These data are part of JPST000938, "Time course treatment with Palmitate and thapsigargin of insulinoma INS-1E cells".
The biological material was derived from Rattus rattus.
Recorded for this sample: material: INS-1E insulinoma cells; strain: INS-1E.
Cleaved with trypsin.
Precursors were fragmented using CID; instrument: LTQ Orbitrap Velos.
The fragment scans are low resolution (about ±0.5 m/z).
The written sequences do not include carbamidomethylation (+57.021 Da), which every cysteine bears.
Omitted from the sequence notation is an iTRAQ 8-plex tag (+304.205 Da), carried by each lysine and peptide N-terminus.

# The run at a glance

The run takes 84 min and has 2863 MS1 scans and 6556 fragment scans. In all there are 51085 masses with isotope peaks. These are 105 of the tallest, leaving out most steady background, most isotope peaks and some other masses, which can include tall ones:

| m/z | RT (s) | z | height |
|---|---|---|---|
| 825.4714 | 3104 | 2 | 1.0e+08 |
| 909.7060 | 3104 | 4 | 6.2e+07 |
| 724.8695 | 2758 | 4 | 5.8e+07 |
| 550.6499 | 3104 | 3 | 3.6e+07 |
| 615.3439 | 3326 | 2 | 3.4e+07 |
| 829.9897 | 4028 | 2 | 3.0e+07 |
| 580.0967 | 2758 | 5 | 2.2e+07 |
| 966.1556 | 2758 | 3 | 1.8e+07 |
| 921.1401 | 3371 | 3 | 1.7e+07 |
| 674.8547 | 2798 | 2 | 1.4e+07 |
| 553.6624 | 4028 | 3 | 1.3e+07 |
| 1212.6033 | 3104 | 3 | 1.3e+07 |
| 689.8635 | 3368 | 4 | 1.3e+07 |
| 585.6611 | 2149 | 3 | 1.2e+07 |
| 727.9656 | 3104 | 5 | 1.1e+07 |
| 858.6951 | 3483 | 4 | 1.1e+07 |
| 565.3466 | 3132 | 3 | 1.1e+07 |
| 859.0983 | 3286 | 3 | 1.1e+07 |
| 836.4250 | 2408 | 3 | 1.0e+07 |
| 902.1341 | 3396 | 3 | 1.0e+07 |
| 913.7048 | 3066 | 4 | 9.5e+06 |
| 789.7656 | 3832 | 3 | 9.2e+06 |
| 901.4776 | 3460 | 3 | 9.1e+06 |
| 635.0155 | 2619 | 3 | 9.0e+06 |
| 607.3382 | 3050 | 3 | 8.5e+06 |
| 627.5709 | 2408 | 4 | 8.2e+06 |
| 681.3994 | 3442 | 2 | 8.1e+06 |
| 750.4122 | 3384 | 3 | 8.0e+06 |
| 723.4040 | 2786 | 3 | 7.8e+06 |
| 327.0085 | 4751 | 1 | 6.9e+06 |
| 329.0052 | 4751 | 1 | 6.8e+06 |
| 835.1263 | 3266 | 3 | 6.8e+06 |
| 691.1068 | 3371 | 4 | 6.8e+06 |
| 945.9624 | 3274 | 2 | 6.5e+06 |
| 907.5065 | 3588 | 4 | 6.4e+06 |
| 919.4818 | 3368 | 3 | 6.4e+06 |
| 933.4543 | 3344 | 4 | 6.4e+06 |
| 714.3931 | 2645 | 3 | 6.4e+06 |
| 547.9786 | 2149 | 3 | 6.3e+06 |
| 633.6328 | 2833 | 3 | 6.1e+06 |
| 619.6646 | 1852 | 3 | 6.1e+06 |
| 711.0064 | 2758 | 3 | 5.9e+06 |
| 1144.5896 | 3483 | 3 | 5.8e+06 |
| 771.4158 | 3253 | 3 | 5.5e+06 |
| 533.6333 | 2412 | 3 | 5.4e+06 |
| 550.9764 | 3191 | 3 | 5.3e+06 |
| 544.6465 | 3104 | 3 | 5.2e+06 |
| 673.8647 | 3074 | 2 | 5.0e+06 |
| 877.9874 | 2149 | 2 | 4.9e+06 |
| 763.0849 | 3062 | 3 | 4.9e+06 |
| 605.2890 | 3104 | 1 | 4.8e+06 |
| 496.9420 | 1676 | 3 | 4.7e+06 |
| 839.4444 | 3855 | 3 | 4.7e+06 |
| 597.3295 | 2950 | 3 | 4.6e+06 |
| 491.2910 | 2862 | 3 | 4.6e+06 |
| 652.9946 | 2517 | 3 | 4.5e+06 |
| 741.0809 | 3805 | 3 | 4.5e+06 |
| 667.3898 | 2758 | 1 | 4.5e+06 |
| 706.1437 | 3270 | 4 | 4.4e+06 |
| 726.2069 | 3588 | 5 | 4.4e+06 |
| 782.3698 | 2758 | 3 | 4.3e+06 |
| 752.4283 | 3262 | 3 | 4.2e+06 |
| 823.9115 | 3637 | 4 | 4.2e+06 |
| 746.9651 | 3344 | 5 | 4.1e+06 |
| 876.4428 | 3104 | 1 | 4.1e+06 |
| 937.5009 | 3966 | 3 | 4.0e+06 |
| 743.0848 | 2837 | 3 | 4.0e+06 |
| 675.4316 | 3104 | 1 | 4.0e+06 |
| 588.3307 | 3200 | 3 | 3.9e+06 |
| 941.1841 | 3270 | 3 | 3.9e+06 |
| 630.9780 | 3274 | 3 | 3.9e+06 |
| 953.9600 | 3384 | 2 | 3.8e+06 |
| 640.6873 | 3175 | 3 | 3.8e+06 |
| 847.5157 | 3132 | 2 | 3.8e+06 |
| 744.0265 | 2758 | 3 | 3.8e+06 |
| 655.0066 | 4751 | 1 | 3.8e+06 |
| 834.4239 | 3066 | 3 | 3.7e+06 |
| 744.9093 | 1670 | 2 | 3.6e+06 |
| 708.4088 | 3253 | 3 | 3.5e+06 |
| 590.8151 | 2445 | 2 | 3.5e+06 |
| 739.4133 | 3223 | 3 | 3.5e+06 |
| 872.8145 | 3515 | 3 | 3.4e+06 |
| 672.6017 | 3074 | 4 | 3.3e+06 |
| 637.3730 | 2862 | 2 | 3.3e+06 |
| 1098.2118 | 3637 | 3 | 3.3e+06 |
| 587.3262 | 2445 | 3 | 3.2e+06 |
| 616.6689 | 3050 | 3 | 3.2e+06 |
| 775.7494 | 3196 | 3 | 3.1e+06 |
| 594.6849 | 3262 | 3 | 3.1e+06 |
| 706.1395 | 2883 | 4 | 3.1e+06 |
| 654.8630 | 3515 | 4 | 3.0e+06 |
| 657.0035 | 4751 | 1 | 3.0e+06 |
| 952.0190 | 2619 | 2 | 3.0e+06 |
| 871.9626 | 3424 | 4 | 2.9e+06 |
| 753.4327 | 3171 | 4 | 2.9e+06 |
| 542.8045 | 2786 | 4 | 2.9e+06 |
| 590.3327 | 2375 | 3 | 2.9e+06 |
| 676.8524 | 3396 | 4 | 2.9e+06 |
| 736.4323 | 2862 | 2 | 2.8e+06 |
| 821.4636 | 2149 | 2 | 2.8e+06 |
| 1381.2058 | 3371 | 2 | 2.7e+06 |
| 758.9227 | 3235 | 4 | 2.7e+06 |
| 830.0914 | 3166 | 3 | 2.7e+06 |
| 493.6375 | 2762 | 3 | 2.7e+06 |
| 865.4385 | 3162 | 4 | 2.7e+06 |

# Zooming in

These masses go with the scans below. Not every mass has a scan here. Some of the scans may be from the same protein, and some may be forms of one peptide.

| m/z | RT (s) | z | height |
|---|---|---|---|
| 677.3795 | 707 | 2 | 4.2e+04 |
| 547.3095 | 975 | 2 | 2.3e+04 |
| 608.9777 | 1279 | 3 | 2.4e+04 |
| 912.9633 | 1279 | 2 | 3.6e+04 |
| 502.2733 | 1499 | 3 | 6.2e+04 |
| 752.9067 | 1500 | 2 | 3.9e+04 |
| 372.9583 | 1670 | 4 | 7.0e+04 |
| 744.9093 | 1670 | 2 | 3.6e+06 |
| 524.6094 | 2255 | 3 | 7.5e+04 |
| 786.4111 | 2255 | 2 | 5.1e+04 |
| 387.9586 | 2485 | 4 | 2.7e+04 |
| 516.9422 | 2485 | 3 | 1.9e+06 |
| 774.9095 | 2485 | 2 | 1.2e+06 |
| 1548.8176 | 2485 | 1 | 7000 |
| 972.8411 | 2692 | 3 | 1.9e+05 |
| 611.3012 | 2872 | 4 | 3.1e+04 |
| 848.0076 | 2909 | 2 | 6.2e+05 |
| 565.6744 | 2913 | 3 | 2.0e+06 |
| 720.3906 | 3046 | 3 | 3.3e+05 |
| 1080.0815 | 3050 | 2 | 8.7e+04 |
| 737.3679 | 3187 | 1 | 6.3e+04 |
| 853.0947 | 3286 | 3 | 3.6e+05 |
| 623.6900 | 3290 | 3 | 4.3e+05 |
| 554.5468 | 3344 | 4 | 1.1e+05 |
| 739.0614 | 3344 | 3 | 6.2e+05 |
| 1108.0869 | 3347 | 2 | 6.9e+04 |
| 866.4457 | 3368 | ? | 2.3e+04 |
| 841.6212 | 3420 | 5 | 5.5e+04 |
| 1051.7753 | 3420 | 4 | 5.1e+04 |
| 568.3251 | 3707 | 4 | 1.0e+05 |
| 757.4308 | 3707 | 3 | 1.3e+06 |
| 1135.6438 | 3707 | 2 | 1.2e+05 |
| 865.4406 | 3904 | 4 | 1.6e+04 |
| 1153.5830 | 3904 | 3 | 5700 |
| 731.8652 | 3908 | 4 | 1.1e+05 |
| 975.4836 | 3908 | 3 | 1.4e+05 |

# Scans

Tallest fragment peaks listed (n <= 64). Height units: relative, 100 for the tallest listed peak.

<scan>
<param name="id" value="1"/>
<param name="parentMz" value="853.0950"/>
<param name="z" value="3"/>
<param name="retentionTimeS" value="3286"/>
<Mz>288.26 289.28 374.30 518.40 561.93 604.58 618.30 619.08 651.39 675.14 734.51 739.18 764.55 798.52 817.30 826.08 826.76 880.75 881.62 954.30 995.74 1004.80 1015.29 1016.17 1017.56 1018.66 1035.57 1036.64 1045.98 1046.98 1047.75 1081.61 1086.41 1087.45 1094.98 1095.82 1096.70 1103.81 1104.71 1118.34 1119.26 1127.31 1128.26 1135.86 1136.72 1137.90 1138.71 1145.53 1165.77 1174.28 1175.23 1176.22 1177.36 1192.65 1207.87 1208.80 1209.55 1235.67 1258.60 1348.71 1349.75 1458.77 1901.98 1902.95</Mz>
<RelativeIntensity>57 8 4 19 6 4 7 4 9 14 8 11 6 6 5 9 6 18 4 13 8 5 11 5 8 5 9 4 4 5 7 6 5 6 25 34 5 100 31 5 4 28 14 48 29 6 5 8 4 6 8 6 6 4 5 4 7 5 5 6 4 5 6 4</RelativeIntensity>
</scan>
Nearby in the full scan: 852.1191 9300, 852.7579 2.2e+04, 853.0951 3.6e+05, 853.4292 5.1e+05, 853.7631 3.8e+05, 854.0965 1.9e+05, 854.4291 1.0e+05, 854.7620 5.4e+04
Best hit: CSVIRDSLLQD(-h2o)GEFTM(ox)DLR
Certainty: favoured
Competing matches: CSVIRDSLLQDGE(-h2o)FTM(ox)DLR (outside chance)
Protein: Profilin-1 (Pfn1, P62963, Rattus norvegicus)
Matched peaks under the best match:
m/z 288.26: y2
m/z 518.40: b6++
m/z 561.93: b7++
m/z 618.30: b8++
m/z 651.39: y5 or b3
m/z 675.14: b9++
m/z 739.18: b10++
m/z 764.55: b4
m/z 798.52: y6
m/z 880.75: b13++
m/z 954.30: y16++ or b14++
m/z 1004.80: b15++
m/z 1017.56: b6-H2O
m/z 1035.57: b6
m/z 1036.64: b6 iso1
m/z 1046.98: y18++
m/z 1081.61: y9
m/z 1135.86: b17++
m/z 1209.55: y10
m/z 1235.67: b8
m/z 1348.71: b9
m/z 1349.75: b9 iso1
m/z 1458.77: b10-H2O

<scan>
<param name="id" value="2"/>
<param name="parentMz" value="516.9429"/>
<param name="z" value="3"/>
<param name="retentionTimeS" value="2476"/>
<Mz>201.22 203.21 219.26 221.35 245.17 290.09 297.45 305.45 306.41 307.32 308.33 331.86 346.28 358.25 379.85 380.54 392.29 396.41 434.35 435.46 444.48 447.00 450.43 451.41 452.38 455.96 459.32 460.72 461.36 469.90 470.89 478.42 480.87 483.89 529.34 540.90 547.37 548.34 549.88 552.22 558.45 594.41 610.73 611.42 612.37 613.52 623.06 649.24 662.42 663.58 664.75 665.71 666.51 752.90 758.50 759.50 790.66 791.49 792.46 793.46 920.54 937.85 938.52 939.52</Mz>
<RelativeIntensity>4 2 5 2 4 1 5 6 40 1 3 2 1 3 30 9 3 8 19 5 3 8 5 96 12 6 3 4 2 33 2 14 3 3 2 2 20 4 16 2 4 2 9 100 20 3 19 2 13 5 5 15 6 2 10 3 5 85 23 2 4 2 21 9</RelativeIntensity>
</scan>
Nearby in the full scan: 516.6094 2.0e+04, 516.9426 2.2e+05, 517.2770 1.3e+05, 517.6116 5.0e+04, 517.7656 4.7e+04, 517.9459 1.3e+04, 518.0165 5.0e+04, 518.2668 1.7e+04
Best hit: EIDEFCK
Certainty: secure
Protein: Sorbitol dehydrogenase (Sord, P27867, Rattus norvegicus)
Matched peaks:
m/z 306.41: y2++
m/z 379.85: y3++
m/z 396.41: b4++
m/z 434.35: b1
m/z 435.46: b1 iso1
m/z 444.48: y4++
m/z 451.41: y1
m/z 452.38: y1 iso1
m/z 469.90: b5++
m/z 547.37: b2
m/z 548.34: b2 iso1
m/z 558.45: y6++
m/z 594.41: y2-NH3
m/z 611.42: y2
m/z 612.37: y2 iso1
m/z 662.42: b3
m/z 663.58: b3 iso1
m/z 758.50: y3
m/z 759.50: y3 iso1
m/z 791.49: b4
m/z 792.46: b4 iso1
m/z 920.54: b5-H2O
m/z 938.52: b5
m/z 939.52: b5 iso1

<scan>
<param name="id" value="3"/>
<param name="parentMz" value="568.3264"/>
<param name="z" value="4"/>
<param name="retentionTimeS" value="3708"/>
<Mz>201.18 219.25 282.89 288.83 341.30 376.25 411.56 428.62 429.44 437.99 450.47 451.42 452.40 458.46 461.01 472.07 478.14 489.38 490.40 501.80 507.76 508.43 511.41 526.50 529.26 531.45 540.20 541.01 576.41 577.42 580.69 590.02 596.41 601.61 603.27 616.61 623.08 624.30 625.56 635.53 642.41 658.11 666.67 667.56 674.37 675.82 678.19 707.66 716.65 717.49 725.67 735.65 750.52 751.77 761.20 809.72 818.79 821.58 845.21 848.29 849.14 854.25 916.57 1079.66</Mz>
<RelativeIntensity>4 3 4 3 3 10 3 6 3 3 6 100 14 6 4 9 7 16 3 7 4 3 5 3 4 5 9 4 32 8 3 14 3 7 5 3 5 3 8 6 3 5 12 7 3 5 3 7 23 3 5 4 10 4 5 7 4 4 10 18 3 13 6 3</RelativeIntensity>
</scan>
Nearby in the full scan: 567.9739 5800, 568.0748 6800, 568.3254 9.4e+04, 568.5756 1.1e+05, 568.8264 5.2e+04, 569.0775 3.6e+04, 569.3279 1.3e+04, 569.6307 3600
Best hit: ALSPQDYVATVADALK
Certainty: secure
Protein: Solute carrier family 12 member 9 (Slc12a9, Q66HR0, Rattus norvegicus)
Matched peaks:
m/z 376.25: b1
m/z 451.42: y1
m/z 452.40: y1 iso1
m/z 489.38: b2
m/z 490.40: b2 iso1
m/z 511.41: y7++
m/z 576.41: b3
m/z 577.42: b3 iso1
m/z 590.02: b8++
m/z 596.41: y9++
m/z 635.53: y3
m/z 716.65: b11-H2O++
m/z 735.65: y11++
m/z 750.52: y4
m/z 821.58: y5
m/z 845.21: b14-H2O++
m/z 848.29: y13++
m/z 854.25: b14++
m/z 916.57: b6
m/z 1079.66: b7

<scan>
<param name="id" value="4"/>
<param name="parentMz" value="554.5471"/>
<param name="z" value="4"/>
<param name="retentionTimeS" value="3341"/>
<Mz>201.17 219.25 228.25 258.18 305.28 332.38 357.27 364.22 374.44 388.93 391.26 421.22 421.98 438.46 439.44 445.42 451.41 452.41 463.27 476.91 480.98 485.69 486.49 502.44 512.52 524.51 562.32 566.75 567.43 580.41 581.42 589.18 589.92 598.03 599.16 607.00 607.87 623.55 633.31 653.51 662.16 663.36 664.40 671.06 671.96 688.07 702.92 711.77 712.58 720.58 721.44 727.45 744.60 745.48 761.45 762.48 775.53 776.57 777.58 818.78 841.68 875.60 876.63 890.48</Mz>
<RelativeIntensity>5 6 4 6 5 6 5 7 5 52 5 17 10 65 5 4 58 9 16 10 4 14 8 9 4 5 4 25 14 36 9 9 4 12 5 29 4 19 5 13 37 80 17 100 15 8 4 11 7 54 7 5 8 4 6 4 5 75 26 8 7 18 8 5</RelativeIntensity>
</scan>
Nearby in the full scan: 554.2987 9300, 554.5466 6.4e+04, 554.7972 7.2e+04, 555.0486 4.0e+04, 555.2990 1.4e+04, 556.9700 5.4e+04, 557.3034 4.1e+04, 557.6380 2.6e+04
Best hit: SAAEIVQEIENM(ox)EK
Certainty: secure
Protein: E3 ubiquitin-protein ligase RAD18 (Rad18, A0JPN0, Rattus norvegicus)
Matched peaks:
m/z 388.93: b5++
m/z 421.22: y4++
m/z 438.46: b6++
m/z 445.42: b2-H2O
m/z 451.41: y1
m/z 452.41: y1 iso1
m/z 463.27: b2
m/z 502.44: b7++
m/z 566.75: b8++
m/z 580.41: y2
m/z 581.42: y2 iso1
m/z 598.03: y7-H2O++
m/z 607.00: y7++
m/z 623.55: b9++
m/z 663.36: b4
m/z 664.40: b4 iso1
m/z 671.06: y8++
m/z 688.07: b10++
m/z 720.58: y9++
m/z 727.45: y3
m/z 776.57: b5
m/z 777.58: b5 iso1
m/z 818.78: b12++
m/z 875.60: b6
m/z 876.63: b6 iso1

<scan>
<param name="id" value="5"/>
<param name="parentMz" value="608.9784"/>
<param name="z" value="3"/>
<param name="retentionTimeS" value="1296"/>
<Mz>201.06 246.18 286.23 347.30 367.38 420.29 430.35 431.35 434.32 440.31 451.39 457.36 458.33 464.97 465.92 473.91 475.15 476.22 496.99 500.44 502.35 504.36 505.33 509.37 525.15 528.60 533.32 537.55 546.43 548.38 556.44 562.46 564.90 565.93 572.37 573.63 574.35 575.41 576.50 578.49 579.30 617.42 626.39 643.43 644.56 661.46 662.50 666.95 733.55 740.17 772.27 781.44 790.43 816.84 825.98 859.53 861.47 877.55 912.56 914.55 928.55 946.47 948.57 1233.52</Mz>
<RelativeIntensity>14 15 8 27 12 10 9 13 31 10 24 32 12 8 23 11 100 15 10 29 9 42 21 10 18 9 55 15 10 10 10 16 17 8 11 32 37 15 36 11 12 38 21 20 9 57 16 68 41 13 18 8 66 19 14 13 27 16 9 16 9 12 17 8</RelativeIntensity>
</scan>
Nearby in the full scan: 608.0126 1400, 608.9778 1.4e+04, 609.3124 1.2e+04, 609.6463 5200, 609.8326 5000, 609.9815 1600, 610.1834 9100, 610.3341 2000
Best hit: EVAEQSSESVQTAR
Certainty: secure
Protein: Epsin 2 (Epn2, F1LQ45, Rattus norvegicus)
Matched peaks:
m/z 246.18: y2
m/z 347.30: y3
m/z 434.32: b1
m/z 473.91: y9-H2O++
m/z 475.15: y4
m/z 476.22: y4 iso1
m/z 509.37: b7-H2O++
m/z 533.32: b2
m/z 574.35: y5
m/z 575.41: y5 iso1
m/z 576.50: a3
m/z 617.42: b9-H2O++
m/z 626.39: b9++
m/z 643.43: y6-H2O
m/z 644.56: y6-H2O iso1
m/z 661.46: y6
m/z 662.50: y6 iso1
m/z 666.95: b10-H2O++
m/z 733.55: b4
m/z 740.17: b11++
m/z 781.44: b12-H2O++
m/z 790.43: y7 or b12++
m/z 825.98: b13++
m/z 861.47: b5
m/z 877.55: y8
m/z 946.47: y9-H2O
m/z 948.57: b6

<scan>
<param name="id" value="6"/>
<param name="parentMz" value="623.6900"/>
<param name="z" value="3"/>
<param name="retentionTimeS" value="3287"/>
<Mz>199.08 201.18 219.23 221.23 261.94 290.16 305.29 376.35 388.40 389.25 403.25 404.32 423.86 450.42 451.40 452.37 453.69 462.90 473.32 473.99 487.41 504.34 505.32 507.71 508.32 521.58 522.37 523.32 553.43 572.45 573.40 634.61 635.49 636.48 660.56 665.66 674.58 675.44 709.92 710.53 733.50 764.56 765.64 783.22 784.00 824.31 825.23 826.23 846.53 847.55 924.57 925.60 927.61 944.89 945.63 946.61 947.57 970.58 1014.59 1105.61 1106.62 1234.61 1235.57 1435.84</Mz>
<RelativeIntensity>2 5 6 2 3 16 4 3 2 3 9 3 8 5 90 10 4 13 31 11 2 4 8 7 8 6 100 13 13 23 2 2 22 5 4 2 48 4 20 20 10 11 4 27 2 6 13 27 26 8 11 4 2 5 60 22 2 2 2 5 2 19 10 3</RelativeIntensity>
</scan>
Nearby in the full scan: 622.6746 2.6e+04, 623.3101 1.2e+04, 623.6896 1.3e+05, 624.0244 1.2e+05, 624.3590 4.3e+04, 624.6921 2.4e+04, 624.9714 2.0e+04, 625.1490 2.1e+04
Best hit: AEIDLVCELAK
Certainty: secure
Protein: Monofunctional C1-tetrahydrofolate synthase, mitochondrial (Mthfd1l, B2GUZ3, Rattus norvegicus)
Matched peaks:
m/z 261.94: y2++
m/z 376.35: b1
m/z 423.86: b5++
m/z 451.40: y1
m/z 452.37: y1 iso1
m/z 462.90: y5++
m/z 473.32: b6++
m/z 505.32: b2
m/z 522.37: y2
m/z 523.32: y2 iso1
m/z 553.43: b7++
m/z 635.49: y3
m/z 636.48: y3 iso1
m/z 674.58: b9++
m/z 709.92: b10++
m/z 733.50: b4
m/z 764.56: y4
m/z 765.64: y4 iso1
m/z 846.53: b5
m/z 847.55: b5 iso1
m/z 924.57: y5
m/z 925.60: y5 iso1
m/z 927.61: b6-H2O
m/z 945.63: b6
m/z 946.61: b6 iso1
m/z 1105.61: b7
m/z 1106.62: b7 iso1
m/z 1234.61: b8
m/z 1235.57: b8 iso1

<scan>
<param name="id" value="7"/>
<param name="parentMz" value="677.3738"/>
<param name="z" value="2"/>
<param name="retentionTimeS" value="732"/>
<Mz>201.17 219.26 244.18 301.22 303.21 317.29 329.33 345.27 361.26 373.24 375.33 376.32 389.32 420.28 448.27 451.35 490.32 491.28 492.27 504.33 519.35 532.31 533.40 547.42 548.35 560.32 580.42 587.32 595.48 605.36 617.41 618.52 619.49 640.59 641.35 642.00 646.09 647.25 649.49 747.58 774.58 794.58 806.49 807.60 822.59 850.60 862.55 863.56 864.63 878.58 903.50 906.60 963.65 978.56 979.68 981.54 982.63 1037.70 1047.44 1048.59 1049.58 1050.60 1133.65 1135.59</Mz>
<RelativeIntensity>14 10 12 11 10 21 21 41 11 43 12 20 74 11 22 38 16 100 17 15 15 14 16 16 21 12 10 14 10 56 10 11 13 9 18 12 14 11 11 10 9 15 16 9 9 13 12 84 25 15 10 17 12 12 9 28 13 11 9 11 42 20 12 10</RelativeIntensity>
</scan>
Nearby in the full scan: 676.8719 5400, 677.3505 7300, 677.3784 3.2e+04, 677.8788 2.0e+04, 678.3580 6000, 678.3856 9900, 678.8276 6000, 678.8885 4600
Best hit: ADGPEEK
Certainty: favoured
Protein: RCG27247 (Zc3h8, Q6AYB0, Rattus norvegicus), if the peptide is right
Matched peaks:
m/z 376.32: b1
m/z 451.35: y1
m/z 491.28: b2
m/z 492.27: b2 iso1
m/z 548.35: b3
m/z 580.42: y2
m/z 617.41: a4
m/z 806.49: y4
m/z 807.60: y4 iso1
m/z 863.56: y5
m/z 864.63: y5 iso1
m/z 903.50: b6
m/z 978.56: y6
m/z 979.68: y6 iso1

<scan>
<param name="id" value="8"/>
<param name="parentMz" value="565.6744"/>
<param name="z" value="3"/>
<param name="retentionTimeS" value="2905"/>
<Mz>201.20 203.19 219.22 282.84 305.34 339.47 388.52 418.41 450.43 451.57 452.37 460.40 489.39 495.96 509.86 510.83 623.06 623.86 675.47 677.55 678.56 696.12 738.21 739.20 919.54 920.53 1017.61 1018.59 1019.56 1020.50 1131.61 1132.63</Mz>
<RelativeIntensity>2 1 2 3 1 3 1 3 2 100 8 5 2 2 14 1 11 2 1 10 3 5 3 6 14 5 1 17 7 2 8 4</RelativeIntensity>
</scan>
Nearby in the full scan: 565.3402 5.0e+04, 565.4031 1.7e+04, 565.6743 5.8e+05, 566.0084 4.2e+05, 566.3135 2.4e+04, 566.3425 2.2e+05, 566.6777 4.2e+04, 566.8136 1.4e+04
Best hit: IAGEDEVLLK
Certainty: secure
Protein: ATP-binding cassette sub-family C member 3 (Abcc3, O88563, Rattus norvegicus)
Matched peaks:
m/z 282.84: y2++
m/z 339.47: y3++
m/z 418.41: b1
m/z 451.57: y1 or b6-H2O++
m/z 460.40: b6++
m/z 489.39: b2
m/z 509.86: b7++
m/z 623.06: b9++
m/z 675.47: b4
m/z 677.55: y3
m/z 678.56: y3 iso1
m/z 919.54: b6
m/z 920.53: b6 iso1
m/z 1018.59: b7
m/z 1019.56: b7 iso1
m/z 1131.61: b8
m/z 1132.63: b8 iso1

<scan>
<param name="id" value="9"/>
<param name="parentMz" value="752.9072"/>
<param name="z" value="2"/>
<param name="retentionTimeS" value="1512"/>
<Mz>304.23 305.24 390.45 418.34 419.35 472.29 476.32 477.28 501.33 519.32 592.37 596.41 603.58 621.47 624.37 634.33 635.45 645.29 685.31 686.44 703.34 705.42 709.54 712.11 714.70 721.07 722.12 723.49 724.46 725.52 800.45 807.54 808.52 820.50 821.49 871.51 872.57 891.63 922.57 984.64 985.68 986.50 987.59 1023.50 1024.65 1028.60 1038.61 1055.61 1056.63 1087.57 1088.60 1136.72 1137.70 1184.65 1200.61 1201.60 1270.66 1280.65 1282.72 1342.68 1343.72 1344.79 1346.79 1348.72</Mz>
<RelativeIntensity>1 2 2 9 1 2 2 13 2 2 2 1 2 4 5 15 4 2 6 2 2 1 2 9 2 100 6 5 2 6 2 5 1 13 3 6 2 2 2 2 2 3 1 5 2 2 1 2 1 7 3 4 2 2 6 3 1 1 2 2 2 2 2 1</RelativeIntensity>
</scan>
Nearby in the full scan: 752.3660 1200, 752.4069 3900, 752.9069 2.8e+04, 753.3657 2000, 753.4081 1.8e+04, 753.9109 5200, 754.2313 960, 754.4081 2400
Best hit: LTDADAM(diox)K
Certainty: probable
Protein: ATP synthase F(1) complex subunit alpha, mitochondrial (Atp5f1a, P15999, Rattus norvegicus)
Matched peaks:
m/z 418.34: b1
m/z 419.35: b1 iso1
m/z 634.33: b3
m/z 635.45: b3 iso1
m/z 685.31: y3
m/z 686.44: y3 iso1
m/z 820.50: b5
m/z 821.49: b5 iso1
m/z 871.51: y5
m/z 872.57: y5 iso1
m/z 986.50: y6
m/z 987.59: y6 iso1
m/z 1087.57: y7
m/z 1088.60: y7 iso1

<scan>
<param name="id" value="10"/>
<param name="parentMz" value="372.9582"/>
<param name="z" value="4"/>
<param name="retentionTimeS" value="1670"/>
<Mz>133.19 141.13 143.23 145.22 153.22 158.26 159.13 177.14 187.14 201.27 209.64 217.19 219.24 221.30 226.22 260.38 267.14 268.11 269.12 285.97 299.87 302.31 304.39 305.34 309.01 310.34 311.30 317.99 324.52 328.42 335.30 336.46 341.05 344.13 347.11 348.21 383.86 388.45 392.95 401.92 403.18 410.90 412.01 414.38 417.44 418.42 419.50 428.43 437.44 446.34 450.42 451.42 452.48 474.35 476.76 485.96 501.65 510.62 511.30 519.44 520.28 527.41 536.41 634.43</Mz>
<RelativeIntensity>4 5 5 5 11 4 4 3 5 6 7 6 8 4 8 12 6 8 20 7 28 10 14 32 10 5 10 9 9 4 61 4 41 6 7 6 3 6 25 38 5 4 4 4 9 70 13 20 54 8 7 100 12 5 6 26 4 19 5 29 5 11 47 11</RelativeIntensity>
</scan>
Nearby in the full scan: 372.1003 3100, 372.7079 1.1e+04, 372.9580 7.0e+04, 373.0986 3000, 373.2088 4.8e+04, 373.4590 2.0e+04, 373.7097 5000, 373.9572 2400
Best hit: LTDADAM(ox)K
Certainty: secure
Protein: ATP synthase F(1) complex subunit alpha, mitochondrial (Atp5f1a, P15999, Rattus norvegicus)
Matched peaks:
m/z 299.87: y2++
m/z 335.30: y3++
m/z 392.95: y4++
m/z 401.92: b5-H2O++
m/z 418.42: b1
m/z 419.50: b1 iso1
m/z 428.43: y5++
m/z 437.44: b6-H2O++
m/z 451.42: y1
m/z 452.48: y1 iso1
m/z 485.96: y6++
m/z 519.44: b2
m/z 520.28: b2 iso1
m/z 536.41: y7++
m/z 634.43: b3

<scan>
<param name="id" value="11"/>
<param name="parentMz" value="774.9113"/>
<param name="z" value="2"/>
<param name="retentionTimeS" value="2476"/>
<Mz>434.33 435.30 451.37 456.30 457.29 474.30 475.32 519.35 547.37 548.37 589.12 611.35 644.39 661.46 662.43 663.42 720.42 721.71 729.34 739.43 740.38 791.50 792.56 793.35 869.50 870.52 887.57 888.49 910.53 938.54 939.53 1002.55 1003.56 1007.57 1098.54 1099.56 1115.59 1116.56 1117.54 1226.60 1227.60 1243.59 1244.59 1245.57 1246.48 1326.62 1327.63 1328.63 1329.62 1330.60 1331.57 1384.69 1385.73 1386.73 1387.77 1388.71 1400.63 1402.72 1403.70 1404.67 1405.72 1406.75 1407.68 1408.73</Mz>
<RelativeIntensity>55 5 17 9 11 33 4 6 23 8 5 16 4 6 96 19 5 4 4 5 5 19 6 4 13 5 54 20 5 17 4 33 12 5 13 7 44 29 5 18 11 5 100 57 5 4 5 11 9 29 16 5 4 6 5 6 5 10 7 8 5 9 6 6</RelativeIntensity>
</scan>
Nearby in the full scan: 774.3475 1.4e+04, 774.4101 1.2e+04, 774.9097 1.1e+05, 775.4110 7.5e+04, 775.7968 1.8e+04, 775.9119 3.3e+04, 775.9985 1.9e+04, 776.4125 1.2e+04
The same neutral mass as scan 2, at another charge and at about the same time. Recurring here: scan 2's b1, b2, b3, b4, b5, y1 and y2.
Best hit: EIDEFCK
Certainty: secure
Protein: Sorbitol dehydrogenase (Sord, P27867, Rattus norvegicus)
Matched peaks:
m/z 434.33: b1
m/z 435.30: b1 iso1
m/z 451.37: y1
m/z 519.35: a2
m/z 547.37: b2
m/z 548.37: b2 iso1
m/z 611.35: y2
m/z 644.39: b3-H2O
m/z 662.43: b3
m/z 663.42: b3 iso1
m/z 740.38: y3-H2O
m/z 791.50: b4
m/z 792.56: b4 iso1
m/z 869.50: y4-H2O
m/z 887.57: y4
m/z 888.49: y4 iso1
m/z 910.53: a5
m/z 938.54: b5
m/z 939.53: b5 iso1
m/z 1002.55: y5
m/z 1003.56: y5 iso1
m/z 1098.54: b6
m/z 1099.56: b6 iso1
m/z 1115.59: y6
m/z 1116.56: y6 iso1

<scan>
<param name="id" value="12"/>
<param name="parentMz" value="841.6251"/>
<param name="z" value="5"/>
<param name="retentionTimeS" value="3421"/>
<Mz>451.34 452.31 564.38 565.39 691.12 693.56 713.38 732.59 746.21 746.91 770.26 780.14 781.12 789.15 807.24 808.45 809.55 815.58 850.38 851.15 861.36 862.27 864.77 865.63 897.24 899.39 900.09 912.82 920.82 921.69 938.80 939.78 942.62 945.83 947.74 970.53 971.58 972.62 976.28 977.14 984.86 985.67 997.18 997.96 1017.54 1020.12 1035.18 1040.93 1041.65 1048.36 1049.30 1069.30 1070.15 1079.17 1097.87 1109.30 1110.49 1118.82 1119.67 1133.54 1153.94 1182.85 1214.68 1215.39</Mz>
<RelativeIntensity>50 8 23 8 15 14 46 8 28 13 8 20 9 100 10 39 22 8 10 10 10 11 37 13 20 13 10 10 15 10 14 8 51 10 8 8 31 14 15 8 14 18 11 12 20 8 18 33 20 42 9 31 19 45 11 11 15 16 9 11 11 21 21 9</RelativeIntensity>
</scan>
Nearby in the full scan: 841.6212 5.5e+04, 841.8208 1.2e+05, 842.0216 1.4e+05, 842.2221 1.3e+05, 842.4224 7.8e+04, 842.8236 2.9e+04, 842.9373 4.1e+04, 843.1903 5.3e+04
Best hit: FFLHGDHDGEVYATGGEVQIAM(ox)EPQALYDEIK
Certainty: probable
Protein: Structural maintenance of chromosomes flexible hinge domain containing 1 (Smchd1, A0A8I6GAU4, Rattus norvegicus)
Matched peaks:
m/z 451.34: y1
m/z 564.38: y2
m/z 565.39: y2 iso1
m/z 691.12: y9++
m/z 693.56: y3
m/z 713.38: b17+++
m/z 780.14: b11++
m/z 789.15: b19+++
m/z 808.45: y4
m/z 809.55: y4 iso1
m/z 864.77: y12++
m/z 947.74: b14++
m/z 971.58: y5
m/z 972.62: y5 iso1
m/z 1040.93: b26+++
m/z 1069.30: b17++
m/z 1118.82: b18++ or y17-H2O++
m/z 1182.85: b19++

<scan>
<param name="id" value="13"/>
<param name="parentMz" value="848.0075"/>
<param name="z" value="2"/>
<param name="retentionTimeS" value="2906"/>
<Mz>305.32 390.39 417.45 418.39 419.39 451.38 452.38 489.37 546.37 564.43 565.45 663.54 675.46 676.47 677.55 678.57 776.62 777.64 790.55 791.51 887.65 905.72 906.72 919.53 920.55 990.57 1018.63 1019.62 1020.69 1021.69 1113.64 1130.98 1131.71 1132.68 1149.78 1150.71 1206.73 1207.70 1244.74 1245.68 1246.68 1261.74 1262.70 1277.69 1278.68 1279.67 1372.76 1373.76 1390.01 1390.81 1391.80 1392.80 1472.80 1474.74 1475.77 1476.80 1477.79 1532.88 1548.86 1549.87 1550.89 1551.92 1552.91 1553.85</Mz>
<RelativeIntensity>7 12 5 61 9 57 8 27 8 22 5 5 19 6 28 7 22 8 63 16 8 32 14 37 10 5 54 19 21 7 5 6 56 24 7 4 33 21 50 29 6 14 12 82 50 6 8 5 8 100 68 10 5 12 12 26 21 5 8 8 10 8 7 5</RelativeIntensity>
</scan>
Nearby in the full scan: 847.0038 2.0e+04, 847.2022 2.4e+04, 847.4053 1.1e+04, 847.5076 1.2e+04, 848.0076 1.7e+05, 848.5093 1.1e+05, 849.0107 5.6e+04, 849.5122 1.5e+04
The same neutral mass as scan 8, in a different charge state and at about the same time. The peaks in common include scan 8's b1, b2, b4, b6, b7, b8 and y3.
Best hit: IAGEDEVLLK
Certainty: secure
Protein: ATP-binding cassette sub-family C member 3 (Abcc3, O88563, Rattus norvegicus)
Matched peaks:
m/z 390.39: a1
m/z 418.39: b1
m/z 419.39: b1 iso1
m/z 451.38: y1
m/z 452.38: y1 iso1
m/z 489.37: b2
m/z 546.37: b3
m/z 564.43: y2
m/z 565.45: y2 iso1
m/z 675.46: b4
m/z 676.47: b4 iso1
m/z 677.55: y3
m/z 678.57: y3 iso1
m/z 776.62: y4
m/z 777.64: y4 iso1
m/z 790.55: b5
m/z 791.51: b5 iso1
m/z 887.65: y5-H2O
m/z 905.72: y5
m/z 906.72: y5 iso1
m/z 919.53: b6
m/z 920.55: b6 iso1
m/z 990.57: a7
m/z 1018.63: b7
m/z 1019.62: b7 iso1
m/z 1020.69: y6
m/z 1021.69: y6 iso1
m/z 1113.64: b8-H2O
m/z 1131.71: b8
m/z 1149.78: y7
m/z 1150.71: y7 iso1
m/z 1206.73: y8
m/z 1207.70: y8 iso1
m/z 1244.74: b9
m/z 1245.68: b9 iso1
m/z 1277.69: y9
m/z 1278.68: y9 iso1

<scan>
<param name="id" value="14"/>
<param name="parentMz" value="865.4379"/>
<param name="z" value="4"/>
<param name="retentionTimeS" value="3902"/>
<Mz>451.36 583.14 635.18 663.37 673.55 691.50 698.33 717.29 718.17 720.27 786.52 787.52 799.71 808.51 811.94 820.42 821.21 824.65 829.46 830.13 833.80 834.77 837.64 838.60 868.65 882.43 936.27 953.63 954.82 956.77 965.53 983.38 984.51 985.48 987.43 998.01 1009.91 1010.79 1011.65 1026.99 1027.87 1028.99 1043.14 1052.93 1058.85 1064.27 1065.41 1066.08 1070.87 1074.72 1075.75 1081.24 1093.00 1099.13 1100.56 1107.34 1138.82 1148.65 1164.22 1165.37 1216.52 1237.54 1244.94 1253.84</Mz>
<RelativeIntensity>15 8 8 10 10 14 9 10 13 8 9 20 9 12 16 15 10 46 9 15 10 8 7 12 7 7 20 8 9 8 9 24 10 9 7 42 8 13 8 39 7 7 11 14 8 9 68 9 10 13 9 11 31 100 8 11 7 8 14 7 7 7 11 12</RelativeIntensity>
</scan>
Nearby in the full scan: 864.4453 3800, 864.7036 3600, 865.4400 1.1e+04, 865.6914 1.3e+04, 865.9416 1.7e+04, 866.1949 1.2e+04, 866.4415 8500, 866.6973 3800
Best hit: VSSLYVGSDLLKFEETVTM(ox)HESDTF
Certainty: probable
Protein: Plexin-B2 (Plxnb2, A6K7K6, Rattus norvegicus)
Matched peaks:
m/z 673.55: b4-H2O
m/z 691.50: b4
m/z 717.29: y6-H2O
m/z 882.43: y7
m/z 936.27: b12++
m/z 953.63: b6
m/z 954.82: b20+++
m/z 983.38: y8
m/z 984.51: y8 iso1
m/z 998.01: b21+++
m/z 1009.91: b13++
m/z 1026.99: b22+++
m/z 1138.82: b15++
m/z 1253.84: y19++

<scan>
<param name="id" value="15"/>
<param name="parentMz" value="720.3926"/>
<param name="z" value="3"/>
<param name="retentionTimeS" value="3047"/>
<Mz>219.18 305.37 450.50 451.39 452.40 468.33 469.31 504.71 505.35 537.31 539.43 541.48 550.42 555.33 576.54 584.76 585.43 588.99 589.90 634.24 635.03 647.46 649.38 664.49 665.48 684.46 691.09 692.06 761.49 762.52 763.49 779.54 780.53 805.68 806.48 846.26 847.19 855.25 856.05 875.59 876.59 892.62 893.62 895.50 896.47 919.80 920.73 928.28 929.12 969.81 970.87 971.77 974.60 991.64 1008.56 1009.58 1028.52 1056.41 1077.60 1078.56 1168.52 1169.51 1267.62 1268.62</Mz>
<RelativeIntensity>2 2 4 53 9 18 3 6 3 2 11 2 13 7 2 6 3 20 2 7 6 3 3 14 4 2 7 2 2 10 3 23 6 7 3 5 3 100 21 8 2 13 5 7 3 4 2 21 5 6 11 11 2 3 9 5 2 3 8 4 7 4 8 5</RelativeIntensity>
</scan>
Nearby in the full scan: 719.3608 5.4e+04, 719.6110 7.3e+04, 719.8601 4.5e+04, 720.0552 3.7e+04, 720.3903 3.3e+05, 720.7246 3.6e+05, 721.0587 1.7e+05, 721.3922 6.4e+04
Best hit: YSPDQLCVLDNVK
Certainty: secure
Protein: HEAT repeat-containing protein 3 (Heatr3, D3ZV81, Rattus norvegicus)
Matched peaks:
m/z 451.39: y1
m/z 452.40: y1 iso1
m/z 468.33: b1
m/z 469.31: b1 iso1
m/z 537.31: b2-H2O
m/z 550.42: y2
m/z 555.33: b2
m/z 647.46: y3-NH3
m/z 664.49: y3
m/z 665.48: y3 iso1
m/z 691.09: b9++
m/z 761.49: y4-H2O
m/z 762.52: y4-NH3
m/z 763.49: y4-NH3 iso1
m/z 779.54: y4
m/z 780.53: y4 iso1
m/z 855.25: b12++
m/z 875.59: y5-NH3
m/z 876.59: y5-NH3 iso1
m/z 892.62: y5
m/z 893.62: y5 iso1
m/z 895.50: b5
m/z 896.47: b5 iso1
m/z 974.60: y6-NH3
m/z 991.64: y6
m/z 1008.56: b6
m/z 1009.58: b6 iso1
m/z 1168.52: b7
m/z 1169.51: b7 iso1
m/z 1267.62: b8
m/z 1268.62: b8 iso1

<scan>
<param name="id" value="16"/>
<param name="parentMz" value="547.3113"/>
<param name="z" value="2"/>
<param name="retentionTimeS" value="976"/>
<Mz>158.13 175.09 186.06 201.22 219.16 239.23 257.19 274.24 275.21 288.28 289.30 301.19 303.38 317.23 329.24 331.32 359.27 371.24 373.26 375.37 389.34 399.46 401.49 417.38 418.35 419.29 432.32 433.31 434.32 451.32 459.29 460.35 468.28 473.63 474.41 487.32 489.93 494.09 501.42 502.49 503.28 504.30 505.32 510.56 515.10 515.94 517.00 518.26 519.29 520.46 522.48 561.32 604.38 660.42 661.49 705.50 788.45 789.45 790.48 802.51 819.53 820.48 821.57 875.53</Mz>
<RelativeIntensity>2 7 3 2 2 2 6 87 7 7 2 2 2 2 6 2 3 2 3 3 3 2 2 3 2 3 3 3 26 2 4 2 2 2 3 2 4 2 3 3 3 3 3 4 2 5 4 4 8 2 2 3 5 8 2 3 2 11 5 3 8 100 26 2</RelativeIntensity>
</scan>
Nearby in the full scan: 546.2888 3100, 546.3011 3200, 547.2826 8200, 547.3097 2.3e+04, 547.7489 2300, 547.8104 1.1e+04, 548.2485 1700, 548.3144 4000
Best hit: EVATDVR
Certainty: secure
Protein: Cold shock domain-containing protein E1 (Csde1, P18395, Rattus norvegicus)
Matched peaks:
m/z 158.13: y1-NH3
m/z 175.09: y1
m/z 257.19: y2-NH3
m/z 274.24: y2
m/z 371.24: y3-H2O
m/z 389.34: y3
m/z 434.32: b1
m/z 561.32: y5
m/z 604.38: b3
m/z 660.42: y6
m/z 661.49: y6 iso1
m/z 705.50: b4
m/z 802.51: b5-H2O
m/z 820.48: b5
m/z 821.57: b5 iso1

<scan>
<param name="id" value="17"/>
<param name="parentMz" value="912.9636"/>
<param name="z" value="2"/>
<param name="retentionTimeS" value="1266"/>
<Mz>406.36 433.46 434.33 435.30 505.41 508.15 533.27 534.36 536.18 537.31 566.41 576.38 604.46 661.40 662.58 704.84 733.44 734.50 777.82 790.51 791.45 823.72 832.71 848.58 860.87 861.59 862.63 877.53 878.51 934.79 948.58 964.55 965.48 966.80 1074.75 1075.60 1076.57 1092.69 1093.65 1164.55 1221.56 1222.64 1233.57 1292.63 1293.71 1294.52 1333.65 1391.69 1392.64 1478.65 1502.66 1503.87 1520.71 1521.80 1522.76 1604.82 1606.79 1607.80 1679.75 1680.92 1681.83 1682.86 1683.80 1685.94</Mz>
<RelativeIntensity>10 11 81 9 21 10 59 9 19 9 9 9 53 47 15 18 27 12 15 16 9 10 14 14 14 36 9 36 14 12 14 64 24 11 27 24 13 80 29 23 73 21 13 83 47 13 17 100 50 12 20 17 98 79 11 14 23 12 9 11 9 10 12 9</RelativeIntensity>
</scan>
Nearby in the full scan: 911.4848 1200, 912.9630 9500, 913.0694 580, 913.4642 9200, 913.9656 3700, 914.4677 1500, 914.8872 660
Same neutral mass as scan 5, in a different charge state. The peaks in common include scan 5's b1, b2, b4, b5, b6, y6 and y8.
Best hit: EVAEQSSESVQTAR
Certainty: secure
Protein: Epsin 2 (Epn2, F1LQ45, Rattus norvegicus)
Matched peaks:
m/z 406.36: a1
m/z 434.33: b1
m/z 435.30: b1 iso1
m/z 505.41: a2
m/z 533.27: b2
m/z 534.36: b2 iso1
m/z 576.38: a3
m/z 604.46: b3
m/z 661.40: y6
m/z 662.58: y6 iso1
m/z 733.44: b4
m/z 734.50: b4 iso1
m/z 790.51: y7
m/z 791.45: y7 iso1
m/z 861.59: b5
m/z 862.63: b5 iso1
m/z 877.53: y8
m/z 878.51: y8 iso1
m/z 948.58: b6
m/z 964.55: y9
m/z 965.48: y9 iso1
m/z 1092.69: y10
m/z 1093.65: y10 iso1
m/z 1164.55: b8
m/z 1221.56: y11
m/z 1222.64: y11 iso1
m/z 1233.57: b9-H2O
m/z 1292.63: y12
m/z 1293.71: y12 iso1
m/z 1333.65: b10-NH3
m/z 1391.69: y13
m/z 1392.64: y13 iso1
m/z 1478.65: b11

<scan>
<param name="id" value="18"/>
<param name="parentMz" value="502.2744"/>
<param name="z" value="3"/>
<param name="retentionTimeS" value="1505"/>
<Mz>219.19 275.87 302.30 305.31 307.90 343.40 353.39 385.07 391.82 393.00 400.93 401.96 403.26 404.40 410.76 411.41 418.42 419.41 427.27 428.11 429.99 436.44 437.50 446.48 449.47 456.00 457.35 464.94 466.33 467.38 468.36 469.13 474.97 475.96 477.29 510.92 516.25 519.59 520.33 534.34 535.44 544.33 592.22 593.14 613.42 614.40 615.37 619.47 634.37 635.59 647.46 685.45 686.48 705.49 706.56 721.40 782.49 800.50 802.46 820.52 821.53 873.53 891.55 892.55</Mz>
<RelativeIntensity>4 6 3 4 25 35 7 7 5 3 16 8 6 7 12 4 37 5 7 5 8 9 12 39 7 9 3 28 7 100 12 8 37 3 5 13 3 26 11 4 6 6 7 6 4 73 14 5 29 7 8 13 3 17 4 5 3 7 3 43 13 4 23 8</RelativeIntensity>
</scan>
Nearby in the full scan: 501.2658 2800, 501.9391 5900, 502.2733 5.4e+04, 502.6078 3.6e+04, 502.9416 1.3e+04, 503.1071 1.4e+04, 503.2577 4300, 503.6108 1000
The same neutral mass as scan 9, at another charge and at about the same time. Shared peaks include scan 9's b1, b3, b5 and y3.
Best hit: LTDADAM(diox)K
Certainty: probable
Protein: ATP synthase F(1) complex subunit alpha, mitochondrial (Atp5f1a, P15999, Rattus norvegicus)
Matched peaks:
m/z 307.90: y2++
m/z 343.40: y3++
m/z 353.39: b4++
m/z 400.93: y4++
m/z 410.76: b5++
m/z 418.42: b1
m/z 419.41: b1 iso1
m/z 436.44: y5++
m/z 437.50: b6-H2O++
m/z 446.48: b6++
m/z 544.33: y7++
m/z 614.40: y2
m/z 615.37: y2 iso1
m/z 634.37: b3
m/z 685.45: y3
m/z 686.48: y3 iso1
m/z 705.49: b4
m/z 706.56: b4 iso1
m/z 782.49: y4-H2O
m/z 800.50: y4
m/z 802.46: b5-H2O
m/z 820.52: b5
m/z 821.53: b5 iso1
m/z 873.53: b6-H2O
m/z 891.55: b6
m/z 892.55: b6 iso1

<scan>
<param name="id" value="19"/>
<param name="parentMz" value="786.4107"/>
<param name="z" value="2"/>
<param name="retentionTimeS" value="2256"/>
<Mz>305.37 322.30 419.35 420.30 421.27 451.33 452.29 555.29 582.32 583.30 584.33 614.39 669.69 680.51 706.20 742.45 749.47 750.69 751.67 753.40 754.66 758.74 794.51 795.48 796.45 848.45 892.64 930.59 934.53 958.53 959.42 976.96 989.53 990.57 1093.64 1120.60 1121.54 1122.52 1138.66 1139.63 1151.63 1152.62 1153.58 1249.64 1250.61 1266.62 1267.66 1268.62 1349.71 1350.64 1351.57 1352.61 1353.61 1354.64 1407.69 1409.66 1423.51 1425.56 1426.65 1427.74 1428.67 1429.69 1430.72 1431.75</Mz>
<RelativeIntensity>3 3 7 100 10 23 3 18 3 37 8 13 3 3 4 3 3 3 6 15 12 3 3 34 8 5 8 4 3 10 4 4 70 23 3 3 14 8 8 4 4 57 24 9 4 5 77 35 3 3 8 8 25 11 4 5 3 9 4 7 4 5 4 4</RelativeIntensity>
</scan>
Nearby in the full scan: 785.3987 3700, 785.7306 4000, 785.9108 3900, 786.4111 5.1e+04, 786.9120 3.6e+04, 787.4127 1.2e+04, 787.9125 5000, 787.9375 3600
Best hit: DYPDYYK
Certainty: secure
Protein: Polybromo 1 (Pbrm1, A0A8I5ZMW9, Rattus norvegicus)
Matched peaks:
m/z 420.30: b1
m/z 421.27: b1 iso1
m/z 451.33: y1
m/z 452.29: y1 iso1
m/z 555.29: a2
m/z 583.30: b2
m/z 584.33: b2 iso1
m/z 614.39: y2
m/z 680.51: b3
m/z 795.48: b4
m/z 796.45: b4 iso1
m/z 892.64: y4
m/z 958.53: b5
m/z 959.42: b5 iso1
m/z 989.53: y5
m/z 990.57: y5 iso1
m/z 1121.54: b6
m/z 1122.52: b6 iso1
m/z 1152.62: y6
m/z 1153.58: y6 iso1

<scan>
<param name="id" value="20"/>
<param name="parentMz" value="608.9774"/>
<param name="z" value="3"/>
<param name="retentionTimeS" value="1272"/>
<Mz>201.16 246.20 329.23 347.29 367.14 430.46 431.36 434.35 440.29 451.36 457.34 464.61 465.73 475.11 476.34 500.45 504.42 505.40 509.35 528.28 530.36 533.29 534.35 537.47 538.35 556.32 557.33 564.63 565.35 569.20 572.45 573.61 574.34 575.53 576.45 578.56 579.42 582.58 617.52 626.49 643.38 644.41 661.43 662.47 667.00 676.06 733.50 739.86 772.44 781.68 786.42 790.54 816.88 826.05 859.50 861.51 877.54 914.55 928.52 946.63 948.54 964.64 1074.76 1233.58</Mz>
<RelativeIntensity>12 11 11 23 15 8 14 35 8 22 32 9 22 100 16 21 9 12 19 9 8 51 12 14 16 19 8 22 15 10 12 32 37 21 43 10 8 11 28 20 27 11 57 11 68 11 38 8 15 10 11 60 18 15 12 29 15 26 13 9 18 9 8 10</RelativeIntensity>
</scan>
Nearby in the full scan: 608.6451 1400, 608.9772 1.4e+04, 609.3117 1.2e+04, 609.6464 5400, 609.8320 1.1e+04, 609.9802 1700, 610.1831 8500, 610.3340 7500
Same neutral mass as scan 17, in a different charge state and at about the same time. The peaks in common include scan 17's b1, b2, b4, b5, b6, y6, y8 and y9.
Best hit: EVAEQSSESVQTAR
Certainty: secure
Protein: Epsin 2 (Epn2, F1LQ45, Rattus norvegicus)
Matched peaks:
m/z 246.20: y2
m/z 329.23: y3-H2O
m/z 347.29: y3
m/z 430.46: y8-H2O++
m/z 434.35: b1
m/z 457.34: y4-H2O
m/z 505.40: a2
m/z 509.35: b7-H2O++
m/z 533.29: b2
m/z 534.35: b2 iso1
m/z 574.34: y5
m/z 576.45: a3
m/z 617.52: b9-H2O++
m/z 626.49: b9++
m/z 643.38: y6-H2O
m/z 661.43: y6
m/z 662.47: y6 iso1
m/z 667.00: b10-H2O++
m/z 676.06: b10++
m/z 733.50: b4
m/z 739.86: b11++
m/z 772.44: y7-H2O
m/z 781.68: b12-H2O++
m/z 790.54: y7 or b12++
m/z 826.05: b13++
m/z 859.50: y8-H2O
m/z 861.51: b5
m/z 877.54: y8
m/z 948.54: b6
m/z 964.64: y9
m/z 1074.76: y10-H2O

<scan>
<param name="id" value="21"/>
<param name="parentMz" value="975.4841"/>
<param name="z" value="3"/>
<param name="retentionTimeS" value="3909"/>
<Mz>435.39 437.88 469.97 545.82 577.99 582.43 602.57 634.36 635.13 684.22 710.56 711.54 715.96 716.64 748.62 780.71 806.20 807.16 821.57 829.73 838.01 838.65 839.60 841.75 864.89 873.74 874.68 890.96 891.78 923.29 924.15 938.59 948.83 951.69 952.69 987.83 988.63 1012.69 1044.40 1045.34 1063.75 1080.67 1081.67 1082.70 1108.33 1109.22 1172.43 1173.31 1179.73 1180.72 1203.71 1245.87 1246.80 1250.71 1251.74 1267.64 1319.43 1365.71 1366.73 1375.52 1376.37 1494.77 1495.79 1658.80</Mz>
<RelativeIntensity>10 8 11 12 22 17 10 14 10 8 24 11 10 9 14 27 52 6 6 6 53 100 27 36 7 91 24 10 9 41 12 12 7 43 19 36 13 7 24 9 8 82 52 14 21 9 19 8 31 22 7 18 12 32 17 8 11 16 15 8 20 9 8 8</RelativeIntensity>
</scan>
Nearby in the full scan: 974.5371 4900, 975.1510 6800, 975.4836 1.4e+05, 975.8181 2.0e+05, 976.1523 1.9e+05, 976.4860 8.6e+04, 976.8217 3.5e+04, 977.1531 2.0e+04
Best hit: M(ox)NRTDSEIYEDAVELQQFFIR
Certainty: secure
Protein: Polybromo 1 (Pbrm1, A0A8I5ZMW9, Rattus norvegicus)
Matched peaks:
m/z 435.39: y3
m/z 469.97: b5++
m/z 577.99: b7++
m/z 582.43: y4
m/z 634.36: b8++
m/z 710.56: y5
m/z 711.54: y5 iso1
m/z 715.96: b9++
m/z 780.71: b10++
m/z 821.57: y6-NH3
m/z 829.73: y13++
m/z 838.01: b11++
m/z 838.65: y6
m/z 839.60: y6 iso1
m/z 873.74: b12++
m/z 923.29: b13++
m/z 938.59: b5
m/z 951.69: y7
m/z 952.69: y7 iso1
m/z 987.83: b14++
m/z 1044.40: b15++
m/z 1063.75: y8-NH3
m/z 1080.67: y8
m/z 1081.67: y8 iso1
m/z 1108.33: b16++
m/z 1172.43: b17++
m/z 1179.73: y9
m/z 1180.72: y9 iso1
m/z 1245.87: b18++
m/z 1250.71: y10
m/z 1251.74: y10 iso1
m/z 1267.64: b8
m/z 1319.43: b19++
m/z 1365.71: y11
m/z 1366.73: y11 iso1
m/z 1375.52: b20++
m/z 1494.77: y12
m/z 1495.79: y12 iso1

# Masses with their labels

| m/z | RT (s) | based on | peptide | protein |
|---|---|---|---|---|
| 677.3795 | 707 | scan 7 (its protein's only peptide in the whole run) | ADGPEEK (uncertain) | Zc3h8, if the peptide is right (rests on one peptide) |
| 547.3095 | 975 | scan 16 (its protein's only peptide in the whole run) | EVATDVR | Csde1 (rests on one peptide) |
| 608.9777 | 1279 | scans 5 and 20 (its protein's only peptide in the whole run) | EVAEQSSESVQTAR | Epn2 (rests on one peptide) |
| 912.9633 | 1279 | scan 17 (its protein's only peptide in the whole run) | EVAEQSSESVQTAR | Epn2 (rests on one peptide) |
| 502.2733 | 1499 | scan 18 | LTDADAM(diox)K | Atp5f1a |
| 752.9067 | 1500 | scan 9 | LTDADAM(diox)K | Atp5f1a |
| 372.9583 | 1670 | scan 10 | LTDADAM(ox)K | Atp5f1a |
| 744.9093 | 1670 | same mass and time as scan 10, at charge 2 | LTDADAM(ox)K | Atp5f1a |
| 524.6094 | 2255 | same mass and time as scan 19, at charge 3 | DYPDYYK | Pbrm1 |
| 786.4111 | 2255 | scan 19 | DYPDYYK | Pbrm1 |
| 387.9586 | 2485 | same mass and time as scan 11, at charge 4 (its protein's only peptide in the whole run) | EIDEFCK | Sord (rests on one peptide) |
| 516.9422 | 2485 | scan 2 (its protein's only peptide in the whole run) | EIDEFCK | Sord (rests on one peptide) |
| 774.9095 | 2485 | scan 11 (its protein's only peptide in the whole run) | EIDEFCK | Sord (rests on one peptide) |
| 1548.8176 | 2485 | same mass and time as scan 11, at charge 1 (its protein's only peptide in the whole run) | EIDEFCK | Sord (rests on one peptide) |
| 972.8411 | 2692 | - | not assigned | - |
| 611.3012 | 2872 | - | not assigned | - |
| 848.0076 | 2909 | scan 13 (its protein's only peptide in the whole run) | IAGEDEVLLK | Abcc3 (rests on one peptide) |
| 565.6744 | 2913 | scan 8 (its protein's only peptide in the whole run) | IAGEDEVLLK | Abcc3 (rests on one peptide) |
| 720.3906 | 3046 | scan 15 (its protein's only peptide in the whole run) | YSPDQLCVLDNVK | Heatr3 (rests on one peptide) |
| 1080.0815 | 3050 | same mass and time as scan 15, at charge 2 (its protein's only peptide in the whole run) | YSPDQLCVLDNVK | Heatr3 (rests on one peptide) |
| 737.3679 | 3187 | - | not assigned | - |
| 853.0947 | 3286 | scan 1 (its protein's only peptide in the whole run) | CSVIRDSLLQD(-h2o)GEFTM(ox)DLR (site uncertain) | Pfn1 (rests on one peptide) |
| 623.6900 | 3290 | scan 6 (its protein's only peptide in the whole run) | AEIDLVCELAK | Mthfd1l (rests on one peptide) |
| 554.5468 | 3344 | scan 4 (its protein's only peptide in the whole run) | SAAEIVQEIENM(ox)EK | Rad18 (rests on one peptide) |
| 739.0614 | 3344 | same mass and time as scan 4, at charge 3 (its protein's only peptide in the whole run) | SAAEIVQEIENM(ox)EK | Rad18 (rests on one peptide) |
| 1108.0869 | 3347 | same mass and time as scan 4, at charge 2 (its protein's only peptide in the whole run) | SAAEIVQEIENM(ox)EK | Rad18 (rests on one peptide) |
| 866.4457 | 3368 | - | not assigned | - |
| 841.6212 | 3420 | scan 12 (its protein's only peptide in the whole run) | FFLHGDHDGEVYATGGEVQIAM(ox)EPQALYDEIK | Smchd1 (rests on one peptide) |
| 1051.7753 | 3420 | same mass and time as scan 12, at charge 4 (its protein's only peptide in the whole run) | FFLHGDHDGEVYATGGEVQIAM(ox)EPQALYDEIK | Smchd1 (rests on one peptide) |
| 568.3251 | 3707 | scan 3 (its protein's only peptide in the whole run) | ALSPQDYVATVADALK | Slc12a9 (rests on one peptide) |
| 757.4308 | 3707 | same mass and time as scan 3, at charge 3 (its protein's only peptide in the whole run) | ALSPQDYVATVADALK | Slc12a9 (rests on one peptide) |
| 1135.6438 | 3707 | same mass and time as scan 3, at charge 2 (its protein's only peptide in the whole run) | ALSPQDYVATVADALK | Slc12a9 (rests on one peptide) |
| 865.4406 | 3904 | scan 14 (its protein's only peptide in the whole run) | VSSLYVGSDLLKFEETVTM(ox)HESDTF | Plxnb2 (rests on one peptide) |
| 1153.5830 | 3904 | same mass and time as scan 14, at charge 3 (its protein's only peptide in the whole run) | VSSLYVGSDLLKFEETVTM(ox)HESDTF | Plxnb2 (rests on one peptide) |
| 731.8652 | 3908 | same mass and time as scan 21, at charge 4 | M(ox)NRTDSEIYEDAVELQQFFIR | Pbrm1 |
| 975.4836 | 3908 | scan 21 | M(ox)NRTDSEIYEDAVELQQFFIR | Pbrm1 |

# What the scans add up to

- Scans 19 and 21: 2 peptides of Polybromo 1 (Pbrm1, A0A8I5ZMW9, Rattus norvegicus). These scans cover residues 570-576 and 870-890 of its 1705 residues.